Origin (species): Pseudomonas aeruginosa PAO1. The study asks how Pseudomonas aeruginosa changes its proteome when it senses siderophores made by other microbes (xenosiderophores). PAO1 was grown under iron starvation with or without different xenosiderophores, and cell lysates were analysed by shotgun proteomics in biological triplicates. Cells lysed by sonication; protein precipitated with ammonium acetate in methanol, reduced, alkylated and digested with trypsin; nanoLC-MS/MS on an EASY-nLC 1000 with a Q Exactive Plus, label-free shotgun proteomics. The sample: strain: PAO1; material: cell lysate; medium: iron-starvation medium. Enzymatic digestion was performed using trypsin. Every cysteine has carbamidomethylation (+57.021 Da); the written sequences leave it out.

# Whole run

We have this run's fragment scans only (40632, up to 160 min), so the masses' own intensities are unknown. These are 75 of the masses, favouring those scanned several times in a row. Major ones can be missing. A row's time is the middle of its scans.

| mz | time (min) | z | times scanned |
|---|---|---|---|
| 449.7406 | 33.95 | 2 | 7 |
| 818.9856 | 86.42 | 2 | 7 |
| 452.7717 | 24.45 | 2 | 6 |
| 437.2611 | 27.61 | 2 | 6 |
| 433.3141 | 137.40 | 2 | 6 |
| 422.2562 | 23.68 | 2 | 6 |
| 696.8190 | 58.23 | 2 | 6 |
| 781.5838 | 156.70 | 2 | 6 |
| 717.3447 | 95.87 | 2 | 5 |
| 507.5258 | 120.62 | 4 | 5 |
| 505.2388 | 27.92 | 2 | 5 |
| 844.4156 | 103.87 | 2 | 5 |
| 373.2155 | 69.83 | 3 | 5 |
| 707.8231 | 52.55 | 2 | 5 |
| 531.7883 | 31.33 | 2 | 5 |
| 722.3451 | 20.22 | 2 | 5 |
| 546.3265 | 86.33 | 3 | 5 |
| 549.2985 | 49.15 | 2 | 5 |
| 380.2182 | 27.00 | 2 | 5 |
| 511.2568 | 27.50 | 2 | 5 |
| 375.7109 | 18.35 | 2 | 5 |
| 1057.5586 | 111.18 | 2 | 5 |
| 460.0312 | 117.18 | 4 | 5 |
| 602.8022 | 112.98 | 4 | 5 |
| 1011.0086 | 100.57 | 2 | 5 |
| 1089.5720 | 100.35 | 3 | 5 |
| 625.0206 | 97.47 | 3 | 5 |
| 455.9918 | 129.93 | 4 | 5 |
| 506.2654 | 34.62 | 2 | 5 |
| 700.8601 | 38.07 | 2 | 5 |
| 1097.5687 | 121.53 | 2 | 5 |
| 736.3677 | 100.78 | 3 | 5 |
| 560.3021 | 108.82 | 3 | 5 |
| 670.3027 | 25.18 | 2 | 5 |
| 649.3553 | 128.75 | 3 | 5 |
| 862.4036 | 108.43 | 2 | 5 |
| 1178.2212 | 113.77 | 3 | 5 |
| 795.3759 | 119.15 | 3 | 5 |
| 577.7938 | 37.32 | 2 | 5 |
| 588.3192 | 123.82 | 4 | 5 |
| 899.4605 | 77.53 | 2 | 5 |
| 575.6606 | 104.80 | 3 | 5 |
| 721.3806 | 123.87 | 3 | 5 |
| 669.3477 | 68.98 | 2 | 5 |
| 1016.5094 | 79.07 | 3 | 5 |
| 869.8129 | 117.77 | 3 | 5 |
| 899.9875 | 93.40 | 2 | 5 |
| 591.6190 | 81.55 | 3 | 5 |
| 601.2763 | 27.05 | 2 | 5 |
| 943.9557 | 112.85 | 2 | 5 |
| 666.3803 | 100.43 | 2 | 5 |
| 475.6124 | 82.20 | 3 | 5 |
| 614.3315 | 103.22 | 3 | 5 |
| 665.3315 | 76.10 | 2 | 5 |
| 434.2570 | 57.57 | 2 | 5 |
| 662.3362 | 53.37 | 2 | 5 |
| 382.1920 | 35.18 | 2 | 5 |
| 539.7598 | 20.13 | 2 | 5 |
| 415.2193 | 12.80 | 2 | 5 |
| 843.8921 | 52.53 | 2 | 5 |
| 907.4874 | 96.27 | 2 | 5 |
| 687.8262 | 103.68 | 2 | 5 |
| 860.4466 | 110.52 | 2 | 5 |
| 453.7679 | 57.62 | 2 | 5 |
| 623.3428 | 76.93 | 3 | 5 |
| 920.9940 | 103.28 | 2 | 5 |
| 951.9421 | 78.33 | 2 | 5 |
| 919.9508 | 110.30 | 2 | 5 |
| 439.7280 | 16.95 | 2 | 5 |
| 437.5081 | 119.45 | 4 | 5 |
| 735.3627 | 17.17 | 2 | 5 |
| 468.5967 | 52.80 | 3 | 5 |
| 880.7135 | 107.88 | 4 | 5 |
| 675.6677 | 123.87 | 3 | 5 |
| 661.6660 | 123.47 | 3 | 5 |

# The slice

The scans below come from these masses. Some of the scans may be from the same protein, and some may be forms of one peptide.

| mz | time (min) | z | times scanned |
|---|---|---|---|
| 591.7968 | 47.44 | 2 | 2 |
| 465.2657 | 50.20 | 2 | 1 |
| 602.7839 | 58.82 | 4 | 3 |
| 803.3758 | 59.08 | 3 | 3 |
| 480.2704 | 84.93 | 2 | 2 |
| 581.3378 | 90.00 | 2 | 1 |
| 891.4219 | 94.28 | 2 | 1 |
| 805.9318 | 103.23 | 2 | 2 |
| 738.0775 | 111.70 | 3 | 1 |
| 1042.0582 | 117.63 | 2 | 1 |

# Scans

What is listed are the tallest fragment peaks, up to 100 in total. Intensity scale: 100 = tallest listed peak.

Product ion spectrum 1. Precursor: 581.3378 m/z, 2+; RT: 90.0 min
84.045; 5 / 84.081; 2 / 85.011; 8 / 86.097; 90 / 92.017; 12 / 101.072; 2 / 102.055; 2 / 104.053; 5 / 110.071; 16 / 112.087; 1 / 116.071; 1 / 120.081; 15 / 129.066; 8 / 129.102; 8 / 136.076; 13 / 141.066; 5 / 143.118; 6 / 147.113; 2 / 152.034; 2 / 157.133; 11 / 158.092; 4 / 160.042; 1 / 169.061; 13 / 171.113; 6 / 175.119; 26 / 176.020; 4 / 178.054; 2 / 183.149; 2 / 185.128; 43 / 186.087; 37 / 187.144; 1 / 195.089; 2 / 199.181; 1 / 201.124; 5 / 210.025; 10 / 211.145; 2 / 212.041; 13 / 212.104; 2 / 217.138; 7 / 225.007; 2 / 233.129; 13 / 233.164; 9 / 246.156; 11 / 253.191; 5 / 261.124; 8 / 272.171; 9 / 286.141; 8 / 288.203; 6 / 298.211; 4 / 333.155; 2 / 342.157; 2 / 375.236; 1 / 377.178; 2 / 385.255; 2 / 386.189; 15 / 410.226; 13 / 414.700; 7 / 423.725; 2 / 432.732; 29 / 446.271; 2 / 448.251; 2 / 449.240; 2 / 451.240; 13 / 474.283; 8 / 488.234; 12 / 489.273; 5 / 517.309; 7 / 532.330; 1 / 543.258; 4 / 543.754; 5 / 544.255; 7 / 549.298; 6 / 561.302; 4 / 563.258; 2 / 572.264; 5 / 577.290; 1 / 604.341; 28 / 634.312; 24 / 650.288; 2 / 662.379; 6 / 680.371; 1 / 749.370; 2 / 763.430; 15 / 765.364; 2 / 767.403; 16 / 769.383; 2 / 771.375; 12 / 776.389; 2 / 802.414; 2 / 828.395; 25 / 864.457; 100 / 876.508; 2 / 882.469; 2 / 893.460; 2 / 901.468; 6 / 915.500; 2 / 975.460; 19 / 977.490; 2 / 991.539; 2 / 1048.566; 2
Peptide: IAIPYSAASIR
Reliability: 0.99
Close rivals: none close
Protein: Pyoverdine export ATP-binding/permease protein PvdT (pvdT, Q9I190)
Matched peaks: 86.097 imm L/I | 112.087 imm R-NH3 | 136.076 imm Y | 157.133 a(2) | 158.092 y(1)-NH3 | 175.119 y(1) | 183.149 internal-IP-CO | 185.128 b(2) | 201.124 internal-SI | 211.145 internal-IP | 233.129 internal-PY-CO | 261.124 internal-PY | 288.203 y(2) | 298.211 b(3) | 375.236 y(3) | 423.725 y(8)-H2O^2 | 432.732 y(8)^2 | 446.271 y(4) | 489.273 y(9)^2 | 517.309 y(5) | 604.341 y(6) | 767.403 y(7) | 864.457 y(8)
Probably mixed in: GQFGHCWIR/2 at m/z 580.77, with 186.087 b(2) | 333.155 b(3) | 474.283 y(3) | 634.312 y(4) | 771.375 y(5) | 828.395 y(6) | 975.460 y(7)

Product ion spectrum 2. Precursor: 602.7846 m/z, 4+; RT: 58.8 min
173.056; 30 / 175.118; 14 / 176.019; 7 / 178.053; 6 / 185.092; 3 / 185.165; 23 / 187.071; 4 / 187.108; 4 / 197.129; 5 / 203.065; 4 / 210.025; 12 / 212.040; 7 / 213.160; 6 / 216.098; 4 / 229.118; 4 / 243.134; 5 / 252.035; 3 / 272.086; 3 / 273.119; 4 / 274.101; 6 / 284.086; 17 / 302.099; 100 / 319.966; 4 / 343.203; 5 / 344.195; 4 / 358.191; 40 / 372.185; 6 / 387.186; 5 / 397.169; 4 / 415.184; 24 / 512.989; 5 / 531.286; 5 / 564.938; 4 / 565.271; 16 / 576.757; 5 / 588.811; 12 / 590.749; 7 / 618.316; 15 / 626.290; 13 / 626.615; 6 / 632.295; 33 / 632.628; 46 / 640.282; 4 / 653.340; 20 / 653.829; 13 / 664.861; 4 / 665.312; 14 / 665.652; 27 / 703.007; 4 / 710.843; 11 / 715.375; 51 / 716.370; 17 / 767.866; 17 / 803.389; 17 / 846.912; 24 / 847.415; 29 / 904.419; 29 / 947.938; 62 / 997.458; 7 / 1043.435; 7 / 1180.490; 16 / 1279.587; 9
Peptide: DGEIVSDSANDERPAHPSAGVER
Reliability: 0.99
Close rivals: none close
Protein: Pyoverdine export ATP-binding/permease protein PvdT (pvdT, Q9I190)
Matched peaks: 173.056 b(2) | 175.118 y(1) | 185.092 internal-PS | 185.165 internal-IV-CO | 187.071 internal-GE | 187.108 internal-VS | 203.065 internal-SD | 213.160 internal-IV | 216.098 internal-SAG | 229.118 internal-VE | 243.134 internal-EI | 273.119 internal-SAN | 274.101 a(3) | 284.086 b(3)-H2O | 302.099 b(3) | 358.191 y(7)^2 | 387.186 a(4) | 397.169 b(4)-H2O | 415.184 b(4) | 531.286 y(5) | 564.938 y(16)^3 | 588.811 y(11)^2 | 618.316 y(6) | 626.615 b(18)^3 | 632.295 y(18)^3 | 632.628 y(18)^3 M+1 | 653.340 y(12)^2 | 665.312 y(19)^3 | 665.652 y(19)^3 M+1 | 703.007 y(20)^3 | 710.843 y(13)^2 | 715.375 y(7) | 767.866 y(14)^2 | 803.389 y(15)^2 | 846.912 y(16)^2 | 847.415 y(16)^2 M+1 | 904.419 y(17)^2 | 947.938 y(18)^2 | 997.458 y(19)^2

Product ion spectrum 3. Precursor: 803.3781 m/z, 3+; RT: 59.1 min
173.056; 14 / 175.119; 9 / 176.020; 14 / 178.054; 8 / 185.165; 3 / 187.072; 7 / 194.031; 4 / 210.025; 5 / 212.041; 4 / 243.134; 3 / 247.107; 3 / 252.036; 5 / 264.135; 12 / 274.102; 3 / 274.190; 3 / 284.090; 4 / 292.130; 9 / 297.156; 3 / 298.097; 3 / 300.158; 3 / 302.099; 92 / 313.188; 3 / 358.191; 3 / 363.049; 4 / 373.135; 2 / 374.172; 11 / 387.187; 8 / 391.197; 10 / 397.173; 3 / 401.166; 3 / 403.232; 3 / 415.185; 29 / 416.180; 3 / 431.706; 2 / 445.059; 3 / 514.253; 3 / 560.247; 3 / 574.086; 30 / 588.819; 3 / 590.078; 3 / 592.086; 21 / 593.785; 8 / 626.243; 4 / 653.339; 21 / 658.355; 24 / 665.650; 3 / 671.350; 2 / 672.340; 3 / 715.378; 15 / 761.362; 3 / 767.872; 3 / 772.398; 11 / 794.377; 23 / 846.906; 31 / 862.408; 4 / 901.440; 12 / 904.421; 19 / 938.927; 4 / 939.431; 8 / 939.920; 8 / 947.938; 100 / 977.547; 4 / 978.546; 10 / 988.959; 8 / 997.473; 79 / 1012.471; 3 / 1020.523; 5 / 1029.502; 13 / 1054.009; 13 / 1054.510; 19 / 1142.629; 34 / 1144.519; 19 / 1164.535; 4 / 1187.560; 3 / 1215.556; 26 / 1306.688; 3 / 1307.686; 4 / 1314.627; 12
Same neutral mass as scan 2, in a different charge state and at about the same time. Shared peaks include scan 2's y(7)^2, y(11)^2, y(12)^2, y(14)^2, y(16)^2, y(17)^2, y(18)^2 and y(19)^2.
Peptide: DGEIVSDSANDERPAHPSAGVER
Reliability: 0.99
Close rivals: none close
Protein: Pyoverdine export ATP-binding/permease protein PvdT (pvdT, Q9I190)
Matched peaks: 173.056 b(2) | 175.119 y(1) | 187.072 internal-GE | 243.134 internal-EI | 274.102 a(3) | 284.090 b(3)-H2O | 300.158 internal-GEI | 302.099 b(3) | 358.191 y(7)^2 | 387.187 a(4) | 397.173 b(4)-H2O | 403.232 y(3) | 415.185 b(4) | 514.253 b(5) | 588.819 y(11)^2 | 653.339 y(12)^2 | 715.378 y(7) | 767.872 y(14)^2 | 846.906 y(16)^2 | 904.421 y(17)^2 | 938.927 y(18)-H2O^2 | 939.431 y(18)-H2O^2 M+1 | 947.938 y(18)^2 | 988.959 y(19)-NH3^2 | 997.473 y(19)^2 | 1020.523 y(10) | 1054.009 y(20)^2 | 1054.510 y(20)^2 M+1
Probably mixed in: QYVADQENPSAEVR/2 at m/z 803.38, with 274.190 y(2) | 292.130 b(2) | 391.197 b(3) | 658.355 y(6) | 772.398 y(7) | 901.440 y(8) | 1029.502 y(9) | 1144.519 y(10) | 1215.556 y(11) | 1314.627 y(12)

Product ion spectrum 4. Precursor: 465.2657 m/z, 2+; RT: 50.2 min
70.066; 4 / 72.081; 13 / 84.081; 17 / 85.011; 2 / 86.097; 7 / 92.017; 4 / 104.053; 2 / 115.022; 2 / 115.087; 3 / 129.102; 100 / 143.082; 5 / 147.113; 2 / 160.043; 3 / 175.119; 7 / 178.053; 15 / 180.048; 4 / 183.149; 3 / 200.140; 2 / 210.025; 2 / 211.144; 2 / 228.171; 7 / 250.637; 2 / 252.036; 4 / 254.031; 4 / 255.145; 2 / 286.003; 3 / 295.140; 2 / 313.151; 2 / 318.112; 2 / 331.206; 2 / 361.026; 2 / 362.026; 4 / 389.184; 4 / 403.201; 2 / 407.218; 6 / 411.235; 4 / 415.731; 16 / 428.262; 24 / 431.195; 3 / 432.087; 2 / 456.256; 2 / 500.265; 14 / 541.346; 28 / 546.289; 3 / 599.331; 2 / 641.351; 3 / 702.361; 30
Peptide: KVMPVNGGK
Reliability: 0.90
Close rivals: none close
Protein: a variant or close relative of Pyoverdine export ATP-binding/permease protein PvdT (pvdT, Q9I190)
Matched peaks: 70.066 imm P | 72.081 imm V | 84.081 imm K-NH3 | 104.053 imm M | 129.102 y(1)-H2O | 147.113 y(1) | 211.144 b(2)-NH3 | 228.171 b(2) | 456.256 b(4) | 702.361 y(7)

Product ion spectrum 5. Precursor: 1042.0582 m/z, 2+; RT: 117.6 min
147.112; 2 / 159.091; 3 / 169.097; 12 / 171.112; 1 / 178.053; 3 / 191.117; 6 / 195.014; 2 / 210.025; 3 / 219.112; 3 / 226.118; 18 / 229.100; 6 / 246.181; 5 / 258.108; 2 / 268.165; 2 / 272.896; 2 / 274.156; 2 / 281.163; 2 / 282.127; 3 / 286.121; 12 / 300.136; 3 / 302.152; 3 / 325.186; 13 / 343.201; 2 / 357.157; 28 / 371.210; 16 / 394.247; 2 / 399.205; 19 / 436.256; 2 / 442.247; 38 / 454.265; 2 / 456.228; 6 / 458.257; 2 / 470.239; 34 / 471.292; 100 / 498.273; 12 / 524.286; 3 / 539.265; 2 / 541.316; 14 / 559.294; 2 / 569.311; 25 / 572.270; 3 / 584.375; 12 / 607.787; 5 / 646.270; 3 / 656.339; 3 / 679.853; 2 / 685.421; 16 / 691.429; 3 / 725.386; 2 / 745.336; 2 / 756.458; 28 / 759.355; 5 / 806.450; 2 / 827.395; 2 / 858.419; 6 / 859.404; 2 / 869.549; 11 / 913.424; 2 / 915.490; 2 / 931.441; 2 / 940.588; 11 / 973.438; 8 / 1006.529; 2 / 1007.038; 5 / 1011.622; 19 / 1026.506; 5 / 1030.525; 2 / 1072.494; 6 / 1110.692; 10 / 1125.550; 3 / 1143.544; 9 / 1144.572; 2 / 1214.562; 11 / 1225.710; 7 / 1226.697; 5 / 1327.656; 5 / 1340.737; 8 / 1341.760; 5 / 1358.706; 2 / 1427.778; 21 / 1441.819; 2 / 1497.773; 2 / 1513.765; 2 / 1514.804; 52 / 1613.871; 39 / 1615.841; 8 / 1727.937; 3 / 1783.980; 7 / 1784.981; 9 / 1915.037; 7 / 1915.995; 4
Peptide: APMGIVSSDDVAAIATLPQVK
Reliability: 0.99
Close rivals: none close
Protein: Pyoverdine export ATP-binding/permease protein PvdT (pvdT, Q9I190)
Matched peaks: 147.112 y(1) | 169.097 b(2) | 171.112 internal-GI | 226.118 internal-PQ | 229.100 internal-PM | 246.181 y(2) | 282.127 b(3)-H2O | 286.121 internal-PMG | 300.136 b(3) | 302.152 internal-MGI | 325.186 internal-PQV | 357.157 b(4) | 399.205 internal-PMGI | 442.247 a(5) | 454.265 y(4)-NH3 | 470.239 b(5) | 471.292 y(4) | 498.273 internal-PMGIV | 541.316 a(6) | 569.311 b(6) | 584.375 y(5) | 656.339 b(7) | 685.421 y(6) | 756.458 y(7) | 858.419 b(9) | 869.549 y(8) | 940.588 y(9) | 973.438 b(10) | 1006.529 y(20)^2 | 1011.622 y(10) | 1072.494 b(11) | 1110.692 y(11) | 1143.544 b(12) | 1214.562 b(13) | 1225.710 y(12) | 1327.656 b(14) | 1340.737 y(13) | 1427.778 y(14) | 1497.773 y(15)-NH3 | 1514.804 y(15) | 1613.871 y(16) | 1783.980 y(18) | 1784.981 y(18) M+1 | 1915.037 y(19)

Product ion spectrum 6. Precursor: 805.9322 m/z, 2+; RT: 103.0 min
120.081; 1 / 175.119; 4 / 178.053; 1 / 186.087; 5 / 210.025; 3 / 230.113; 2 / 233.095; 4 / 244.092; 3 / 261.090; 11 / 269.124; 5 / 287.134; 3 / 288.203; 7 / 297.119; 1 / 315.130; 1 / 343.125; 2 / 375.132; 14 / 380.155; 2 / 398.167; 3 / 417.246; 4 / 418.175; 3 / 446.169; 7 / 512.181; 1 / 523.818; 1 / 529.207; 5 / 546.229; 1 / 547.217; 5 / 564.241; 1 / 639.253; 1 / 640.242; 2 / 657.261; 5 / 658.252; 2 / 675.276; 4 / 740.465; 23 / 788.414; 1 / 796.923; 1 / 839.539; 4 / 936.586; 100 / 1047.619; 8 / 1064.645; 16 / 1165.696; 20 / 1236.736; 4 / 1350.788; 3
Peptide: MENATQPVPLIELR
Reliability: 0.99
Close rivals: none close
Protein: Pyoverdine export ATP-binding/permease protein PvdT (pvdT, Q9I190)
Matched peaks: 175.119 y(1) | 186.087 internal-NA | 230.113 internal-TQ | 233.095 a(2) | 244.092 internal-EN | 261.090 b(2) | 269.124 internal-NAT-H2O | 287.134 internal-NAT | 288.203 y(2) | 297.119 internal-ENA-H2O | 315.130 internal-ENA | 375.132 b(3) | 417.246 y(3) | 418.175 a(4) | 446.169 b(4) | 523.818 y(9)-H2O^2 | 529.207 b(5)-H2O | 547.217 b(5) | 657.261 b(6)-H2O | 658.252 b(6)-NH3 | 675.276 b(6) | 740.465 y(6) | 796.923 p-H2O^2 | 839.539 y(7) | 936.586 y(8) | 1047.619 y(9)-NH3 | 1064.645 y(9) | 1165.696 y(10) | 1236.736 y(11)

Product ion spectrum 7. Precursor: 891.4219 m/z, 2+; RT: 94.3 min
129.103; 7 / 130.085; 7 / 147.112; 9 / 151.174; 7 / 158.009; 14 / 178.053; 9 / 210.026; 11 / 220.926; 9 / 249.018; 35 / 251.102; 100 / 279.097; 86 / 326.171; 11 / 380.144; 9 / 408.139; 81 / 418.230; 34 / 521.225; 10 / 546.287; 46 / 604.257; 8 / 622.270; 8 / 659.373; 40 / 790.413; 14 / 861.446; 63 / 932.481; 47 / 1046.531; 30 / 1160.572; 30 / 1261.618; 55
Peptide: DYELTNNAAMIQAEAK
Reliability: 0.99
Close rivals: none close
Protein: Pyoverdine export ATP-binding/permease protein PvdT (pvdT, Q9I190)
Matched peaks: 129.103 y(1)-H2O | 130.085 y(1)-NH3 | 147.112 y(1) | 251.102 a(2) | 279.097 b(2) | 380.144 a(3) | 408.139 b(3) | 418.230 y(4) | 521.225 b(4) | 546.287 y(5) | 604.257 b(5)-H2O | 622.270 b(5) | 659.373 y(6) | 790.413 y(7) | 861.446 y(8) | 932.481 y(9) | 1046.531 y(10) | 1160.572 y(11) | 1261.618 y(12)

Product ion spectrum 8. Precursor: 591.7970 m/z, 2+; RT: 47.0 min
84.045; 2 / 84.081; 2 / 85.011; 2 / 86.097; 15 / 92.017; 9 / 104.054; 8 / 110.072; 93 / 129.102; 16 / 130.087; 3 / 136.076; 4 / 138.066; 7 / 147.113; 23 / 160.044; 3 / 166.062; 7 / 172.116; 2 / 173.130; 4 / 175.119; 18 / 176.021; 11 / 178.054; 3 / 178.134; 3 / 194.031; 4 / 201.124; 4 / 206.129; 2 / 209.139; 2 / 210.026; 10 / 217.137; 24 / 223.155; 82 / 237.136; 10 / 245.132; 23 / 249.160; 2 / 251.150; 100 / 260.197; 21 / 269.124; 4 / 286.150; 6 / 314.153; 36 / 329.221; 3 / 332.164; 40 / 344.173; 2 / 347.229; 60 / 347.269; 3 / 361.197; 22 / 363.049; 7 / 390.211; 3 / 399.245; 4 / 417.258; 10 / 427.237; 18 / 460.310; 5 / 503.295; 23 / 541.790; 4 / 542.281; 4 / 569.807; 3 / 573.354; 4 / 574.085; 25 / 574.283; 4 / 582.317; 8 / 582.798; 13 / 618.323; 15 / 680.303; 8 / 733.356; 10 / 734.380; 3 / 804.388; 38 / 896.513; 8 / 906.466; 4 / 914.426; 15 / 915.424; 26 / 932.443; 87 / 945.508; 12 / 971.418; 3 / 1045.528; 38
Peptide: HLQADDLSQR
Reliability: 0.99
Close rivals: none close
Protein: Pyoverdine export ATP-binding/permease protein PvdT (pvdT, Q9I190)
Matched peaks: 84.045 imm Q-NH3 | 86.097 imm L/I | 110.072 imm H | 173.130 internal-LS-CO | 175.119 y(1) | 201.124 internal-LS | 223.155 a(2) | 251.150 b(2) | 286.150 y(2)-NH3 | 361.197 b(3)-H2O | 390.211 y(3) | 503.295 y(4) | 582.798 p-H2O^2 | 618.323 y(5) | 680.303 b(6) | 733.356 y(6) | 804.388 y(7) | 914.426 y(8)-H2O | 915.424 y(8)-NH3 | 932.443 y(8) | 1045.528 y(9)

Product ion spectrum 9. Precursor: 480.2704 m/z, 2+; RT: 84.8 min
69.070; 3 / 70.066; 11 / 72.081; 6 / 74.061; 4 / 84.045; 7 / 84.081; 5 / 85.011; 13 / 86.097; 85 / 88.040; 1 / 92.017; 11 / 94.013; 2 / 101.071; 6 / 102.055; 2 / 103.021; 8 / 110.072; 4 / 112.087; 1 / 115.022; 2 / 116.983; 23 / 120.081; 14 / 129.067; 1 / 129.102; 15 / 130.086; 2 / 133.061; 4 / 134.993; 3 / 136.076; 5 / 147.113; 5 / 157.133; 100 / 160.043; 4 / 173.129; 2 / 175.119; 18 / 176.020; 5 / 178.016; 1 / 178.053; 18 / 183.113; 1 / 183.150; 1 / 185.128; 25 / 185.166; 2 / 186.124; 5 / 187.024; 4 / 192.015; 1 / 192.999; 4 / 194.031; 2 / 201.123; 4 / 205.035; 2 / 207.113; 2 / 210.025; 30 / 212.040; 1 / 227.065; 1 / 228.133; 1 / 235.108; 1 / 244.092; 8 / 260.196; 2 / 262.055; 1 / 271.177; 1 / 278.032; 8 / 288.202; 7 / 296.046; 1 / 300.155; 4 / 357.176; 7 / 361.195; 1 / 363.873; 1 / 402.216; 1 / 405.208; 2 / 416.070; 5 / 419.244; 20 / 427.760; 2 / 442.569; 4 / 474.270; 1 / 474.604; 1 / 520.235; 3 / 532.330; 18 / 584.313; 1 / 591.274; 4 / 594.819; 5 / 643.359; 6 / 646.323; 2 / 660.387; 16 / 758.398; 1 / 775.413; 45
Peptide: AIDQLMLR
Reliability: 0.99
Close rivals: none close
Protein: Pyoverdine export ATP-binding/permease protein PvdT (pvdT, Q9I190)
Matched peaks: 84.045 imm Q-NH3 | 86.097 imm L/I | 88.040 imm D | 101.071 imm Q | 112.087 imm R-NH3 | 157.133 a(2) | 175.119 y(1) | 185.128 b(2) | 244.092 internal-DQ | 271.177 y(2)-NH3 | 288.202 y(2) | 300.155 b(3) | 357.176 internal-IDQ | 402.216 y(3)-NH3 | 419.244 y(3) | 532.330 y(4) | 643.359 y(5)-NH3 | 660.387 y(5) | 775.413 y(6)

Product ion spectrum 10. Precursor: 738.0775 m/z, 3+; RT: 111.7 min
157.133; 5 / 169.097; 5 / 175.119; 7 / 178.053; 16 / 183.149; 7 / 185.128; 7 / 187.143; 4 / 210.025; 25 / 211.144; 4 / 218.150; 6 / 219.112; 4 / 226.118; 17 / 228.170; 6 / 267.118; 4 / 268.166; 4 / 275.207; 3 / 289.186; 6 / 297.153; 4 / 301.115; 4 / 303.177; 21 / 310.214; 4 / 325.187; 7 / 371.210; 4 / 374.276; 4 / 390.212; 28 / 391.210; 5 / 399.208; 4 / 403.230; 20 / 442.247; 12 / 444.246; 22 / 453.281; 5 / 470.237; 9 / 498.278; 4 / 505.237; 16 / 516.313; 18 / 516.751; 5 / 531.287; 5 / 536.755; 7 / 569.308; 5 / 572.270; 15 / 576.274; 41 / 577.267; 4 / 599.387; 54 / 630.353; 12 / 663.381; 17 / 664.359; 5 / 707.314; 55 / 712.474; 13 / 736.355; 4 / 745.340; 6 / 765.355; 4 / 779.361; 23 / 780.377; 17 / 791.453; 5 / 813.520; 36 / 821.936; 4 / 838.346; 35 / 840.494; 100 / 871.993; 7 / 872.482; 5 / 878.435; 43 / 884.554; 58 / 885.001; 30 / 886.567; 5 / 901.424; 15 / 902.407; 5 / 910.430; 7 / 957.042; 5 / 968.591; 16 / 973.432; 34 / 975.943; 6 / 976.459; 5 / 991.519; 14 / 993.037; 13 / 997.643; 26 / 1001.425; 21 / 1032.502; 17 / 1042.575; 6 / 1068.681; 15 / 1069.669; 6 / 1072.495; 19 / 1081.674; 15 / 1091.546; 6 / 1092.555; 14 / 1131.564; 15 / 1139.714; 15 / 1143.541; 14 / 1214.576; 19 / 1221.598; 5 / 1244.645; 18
Peptide: APMGIVSSDDVAAIATLPQVKK as its M+1 isotope
Reliability: 0.99
Close rivals: none close
Protein: Pyoverdine export ATP-binding/permease protein PvdT (pvdT, Q9I190)
Matched peaks: 169.097 b(2) | 275.207 y(2) | 325.187 internal-PQV | 374.276 y(3) | 399.208 internal-PMGI | 442.247 a(5) | 453.281 internal-PQVK | 470.237 b(5) | 498.278 internal-PMGIV | 569.308 b(6) | 599.387 y(5) | 712.474 y(6) | 813.520 y(7) | 884.554 y(8) | 973.432 b(10) | 997.643 y(9) | 1068.681 y(10) | 1072.495 b(11) | 1139.714 y(11) | 1143.541 b(12) | 1214.576 b(13)
Probably mixed in: KVTDPQAYEVLKPIVVEQR/3 at m/z 738.08, with 175.119 y(1) | 228.170 b(2) | 303.177 y(2) | 444.246 b(4) | 531.287 y(4) | 630.353 y(5) | 840.494 y(7) | 968.591 y(8) | 1032.502 b(9) | 1081.674 y(9) | 1131.564 b(10) | 1244.645 b(11)

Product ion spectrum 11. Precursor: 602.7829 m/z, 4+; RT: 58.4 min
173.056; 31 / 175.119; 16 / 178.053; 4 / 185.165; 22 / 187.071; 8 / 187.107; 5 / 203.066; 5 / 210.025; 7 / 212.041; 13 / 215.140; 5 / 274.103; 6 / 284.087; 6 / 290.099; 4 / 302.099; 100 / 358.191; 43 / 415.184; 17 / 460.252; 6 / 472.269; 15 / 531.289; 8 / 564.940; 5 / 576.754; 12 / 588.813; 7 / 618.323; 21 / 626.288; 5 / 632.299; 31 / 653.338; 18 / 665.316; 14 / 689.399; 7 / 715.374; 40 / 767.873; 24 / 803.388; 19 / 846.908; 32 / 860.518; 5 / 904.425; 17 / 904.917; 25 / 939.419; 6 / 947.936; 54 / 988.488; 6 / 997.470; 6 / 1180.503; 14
Same precursor as scan 2 and at about the same time. Shared peaks include that scan's y(15)^2, y(16)^2, y(16)^3, y(17)^2, y(18)^2, y(18)^3, y(19)^2 and y(19)^3.
Peptide: DGEIVSDSANDERPAHPSAGVER
Reliability: 0.99
Close rivals: none close
Protein: Pyoverdine export ATP-binding/permease protein PvdT (pvdT, Q9I190)
Matched peaks: 173.056 b(2) | 175.119 y(1) | 187.071 internal-GE | 187.107 internal-VS | 203.066 internal-SD | 274.103 a(3) | 284.087 b(3)-H2O | 290.099 internal-SDS | 302.099 b(3) | 358.191 y(7)^2 | 415.184 b(4) | 460.252 y(4) | 531.289 y(5) | 564.940 y(16)^3 | 588.813 y(11)^2 | 618.323 y(6) | 632.299 y(18)^3 | 653.338 y(12)^2 | 665.316 y(19)^3 | 715.374 y(7) | 767.873 y(14)^2 | 803.388 y(15)^2 | 846.908 y(16)^2 | 904.425 y(17)^2 | 939.419 b(18)^2 | 947.936 y(18)^2 | 997.470 y(19)^2

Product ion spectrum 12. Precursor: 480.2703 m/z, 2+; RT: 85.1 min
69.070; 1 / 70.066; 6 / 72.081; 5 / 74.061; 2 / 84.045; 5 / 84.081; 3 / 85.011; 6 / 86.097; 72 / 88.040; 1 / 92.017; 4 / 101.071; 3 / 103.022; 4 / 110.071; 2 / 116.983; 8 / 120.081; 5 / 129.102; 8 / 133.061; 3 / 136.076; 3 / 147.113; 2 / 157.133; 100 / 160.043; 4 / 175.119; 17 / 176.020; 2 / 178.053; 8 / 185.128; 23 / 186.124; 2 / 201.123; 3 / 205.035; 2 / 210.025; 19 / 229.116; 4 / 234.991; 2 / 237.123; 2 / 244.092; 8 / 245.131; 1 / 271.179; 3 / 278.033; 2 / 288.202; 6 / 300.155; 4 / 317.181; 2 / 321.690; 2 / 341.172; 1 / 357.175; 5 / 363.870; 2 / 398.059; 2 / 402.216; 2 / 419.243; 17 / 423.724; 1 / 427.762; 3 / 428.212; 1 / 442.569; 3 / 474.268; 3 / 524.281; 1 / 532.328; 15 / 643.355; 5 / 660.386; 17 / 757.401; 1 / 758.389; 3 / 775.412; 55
Same precursor as scan 9 and at about the same time. Recurring here: scan 9's b(2), b(3), y(1), y(2), y(3), y(4), y(5) and y(6).
Peptide: AIDQLMLR
Reliability: 0.99
Close rivals: none close
Protein: Pyoverdine export ATP-binding/permease protein PvdT (pvdT, Q9I190)
Matched peaks: 84.045 imm Q-NH3 | 86.097 imm L/I | 88.040 imm D | 101.071 imm Q | 157.133 a(2) | 175.119 y(1) | 185.128 b(2) | 201.123 internal-ID-CO | 229.116 internal-ID | 244.092 internal-DQ | 245.131 internal-LM | 271.179 y(2)-NH3 | 288.202 y(2) | 300.155 b(3) | 357.175 internal-IDQ | 402.216 y(3)-NH3 | 419.243 y(3) | 428.212 b(4) | 532.328 y(4) | 643.355 y(5)-NH3 | 660.386 y(5) | 757.401 y(6)-H2O | 758.389 y(6)-NH3 | 775.412 y(6)

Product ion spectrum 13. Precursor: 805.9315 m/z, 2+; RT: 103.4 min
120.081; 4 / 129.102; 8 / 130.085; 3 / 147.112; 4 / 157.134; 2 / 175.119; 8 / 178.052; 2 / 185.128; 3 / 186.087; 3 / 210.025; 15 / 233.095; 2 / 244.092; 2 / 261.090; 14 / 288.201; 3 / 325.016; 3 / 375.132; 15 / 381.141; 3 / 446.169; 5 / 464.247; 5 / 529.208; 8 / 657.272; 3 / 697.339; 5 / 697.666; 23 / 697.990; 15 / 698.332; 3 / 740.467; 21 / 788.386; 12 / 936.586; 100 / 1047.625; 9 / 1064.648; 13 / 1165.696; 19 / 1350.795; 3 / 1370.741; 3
Same precursor as scan 6 and at about the same time. Shared peaks include that scan's b(3), b(4), y(1), y(2), y(6), y(8), y(9) and y(10).
Peptide: MENATQPVPLIELR
Reliability: 0.99
Close rivals: none close
Protein: Pyoverdine export ATP-binding/permease protein PvdT (pvdT, Q9I190)
Matched peaks: 175.119 y(1) | 186.087 internal-NA | 233.095 a(2) | 244.092 internal-EN | 261.090 b(2) | 288.201 y(2) | 375.132 b(3) | 446.169 b(4) | 529.208 b(5)-H2O | 657.272 b(6)-H2O | 740.467 y(6) | 936.586 y(8) | 1047.625 y(9)-NH3 | 1064.648 y(9) | 1165.696 y(10)

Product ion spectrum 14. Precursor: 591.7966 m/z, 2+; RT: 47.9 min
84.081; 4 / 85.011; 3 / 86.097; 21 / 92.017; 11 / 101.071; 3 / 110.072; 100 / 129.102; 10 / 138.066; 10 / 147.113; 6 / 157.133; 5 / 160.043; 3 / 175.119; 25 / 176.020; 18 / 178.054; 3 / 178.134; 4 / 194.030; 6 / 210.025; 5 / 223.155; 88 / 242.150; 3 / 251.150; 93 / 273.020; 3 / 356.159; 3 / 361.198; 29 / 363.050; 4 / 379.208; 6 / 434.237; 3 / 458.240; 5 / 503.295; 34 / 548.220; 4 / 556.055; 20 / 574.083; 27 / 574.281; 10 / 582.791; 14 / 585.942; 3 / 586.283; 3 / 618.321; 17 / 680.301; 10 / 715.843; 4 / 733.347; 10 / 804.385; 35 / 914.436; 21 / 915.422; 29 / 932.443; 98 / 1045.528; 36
The same precursor as scan 8. Shared peaks include that scan's b(6), y(1), y(4), y(5), y(6), y(7), y(8) and y(9).
Peptide: HLQADDLSQR
Reliability: 0.99
Close rivals: none close
Protein: Pyoverdine export ATP-binding/permease protein PvdT (pvdT, Q9I190)
Matched peaks: 86.097 imm L/I | 101.071 imm Q | 110.072 imm H | 175.119 y(1) | 223.155 a(2) | 242.150 internal-LQ | 251.150 b(2) | 361.198 b(3)-H2O | 379.208 b(3) | 503.295 y(4) | 582.791 p-H2O^2 | 618.321 y(5) | 680.301 b(6) | 733.347 y(6) | 804.385 y(7) | 914.436 y(8)-H2O | 915.422 y(8)-NH3 | 932.443 y(8) | 1045.528 y(9)

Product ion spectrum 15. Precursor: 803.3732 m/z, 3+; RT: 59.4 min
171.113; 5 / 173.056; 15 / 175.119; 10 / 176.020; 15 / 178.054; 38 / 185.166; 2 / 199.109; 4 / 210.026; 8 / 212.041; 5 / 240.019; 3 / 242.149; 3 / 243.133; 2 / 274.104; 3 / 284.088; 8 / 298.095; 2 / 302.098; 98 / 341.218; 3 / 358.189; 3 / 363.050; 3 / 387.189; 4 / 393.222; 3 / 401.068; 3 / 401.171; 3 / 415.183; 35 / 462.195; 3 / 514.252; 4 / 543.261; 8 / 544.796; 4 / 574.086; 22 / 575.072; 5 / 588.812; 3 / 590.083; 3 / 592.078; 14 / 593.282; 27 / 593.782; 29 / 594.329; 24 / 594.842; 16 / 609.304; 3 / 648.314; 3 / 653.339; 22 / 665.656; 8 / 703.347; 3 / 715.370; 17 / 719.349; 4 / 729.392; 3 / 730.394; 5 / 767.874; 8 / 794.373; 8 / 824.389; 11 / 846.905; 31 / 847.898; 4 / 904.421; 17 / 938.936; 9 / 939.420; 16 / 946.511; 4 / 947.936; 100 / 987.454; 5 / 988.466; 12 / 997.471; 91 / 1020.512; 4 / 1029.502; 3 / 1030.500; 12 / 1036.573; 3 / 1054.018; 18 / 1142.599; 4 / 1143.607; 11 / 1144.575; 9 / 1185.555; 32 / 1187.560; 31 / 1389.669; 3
The same neutral mass as scan 11, at another charge. The peaks in common include that scan's y(7)^2, y(11)^2, y(12)^2, y(14)^2, y(16)^2, y(17)^2, y(18)^2 and y(19)^2.
Peptide: DGEIVSDSANDERPAHPSAGVER
Reliability: 0.99
Close rivals: none close
Protein: Pyoverdine export ATP-binding/permease protein PvdT (pvdT, Q9I190)
Matched peaks: 173.056 b(2) | 175.119 y(1) | 243.133 internal-EI | 274.104 a(3) | 284.088 b(3)-H2O | 302.098 b(3) | 358.189 y(7)^2 | 387.189 a(4) | 415.183 b(4) | 514.252 b(5) | 588.812 y(11)^2 | 653.339 y(12)^2 | 715.370 y(7) | 767.874 y(14)^2 | 846.905 y(16)^2 | 904.421 y(17)^2 | 938.936 y(18)-H2O^2 | 939.420 b(18)^2 | 947.936 y(18)^2 | 988.466 y(19)-H2O^2 | 997.471 y(19)^2 | 1020.512 y(10) | 1054.018 y(20)^2

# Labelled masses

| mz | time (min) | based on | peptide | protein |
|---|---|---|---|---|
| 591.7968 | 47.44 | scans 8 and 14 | HLQADDLSQR | pvdT |
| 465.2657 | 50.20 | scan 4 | KVMPVNGGK | a variant or close relative of pvdT |
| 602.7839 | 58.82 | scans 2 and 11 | DGEIVSDSANDERPAHPSAGVER | pvdT |
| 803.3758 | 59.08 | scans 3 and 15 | DGEIVSDSANDERPAHPSAGVER | pvdT |
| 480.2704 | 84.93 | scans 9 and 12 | AIDQLMLR | pvdT |
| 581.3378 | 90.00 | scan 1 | IAIPYSAASIR | pvdT |
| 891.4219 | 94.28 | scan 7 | DYELTNNAAMIQAEAK | pvdT |
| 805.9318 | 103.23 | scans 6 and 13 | MENATQPVPLIELR | pvdT |
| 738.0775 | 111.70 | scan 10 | APMGIVSSDDVAAIATLPQVKK as its M+1 isotope | pvdT |
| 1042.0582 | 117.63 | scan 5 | APMGIVSSDDVAAIATLPQVK | pvdT |

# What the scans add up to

- Scans 1, 2, 3, 4, 5, 6, 7, 8, 9, 10, 11, 12, 13, 14 and 15: 9 peptides of Pyoverdine export ATP-binding/permease protein PvdT (pvdT, Q9I190) or of its close relatives.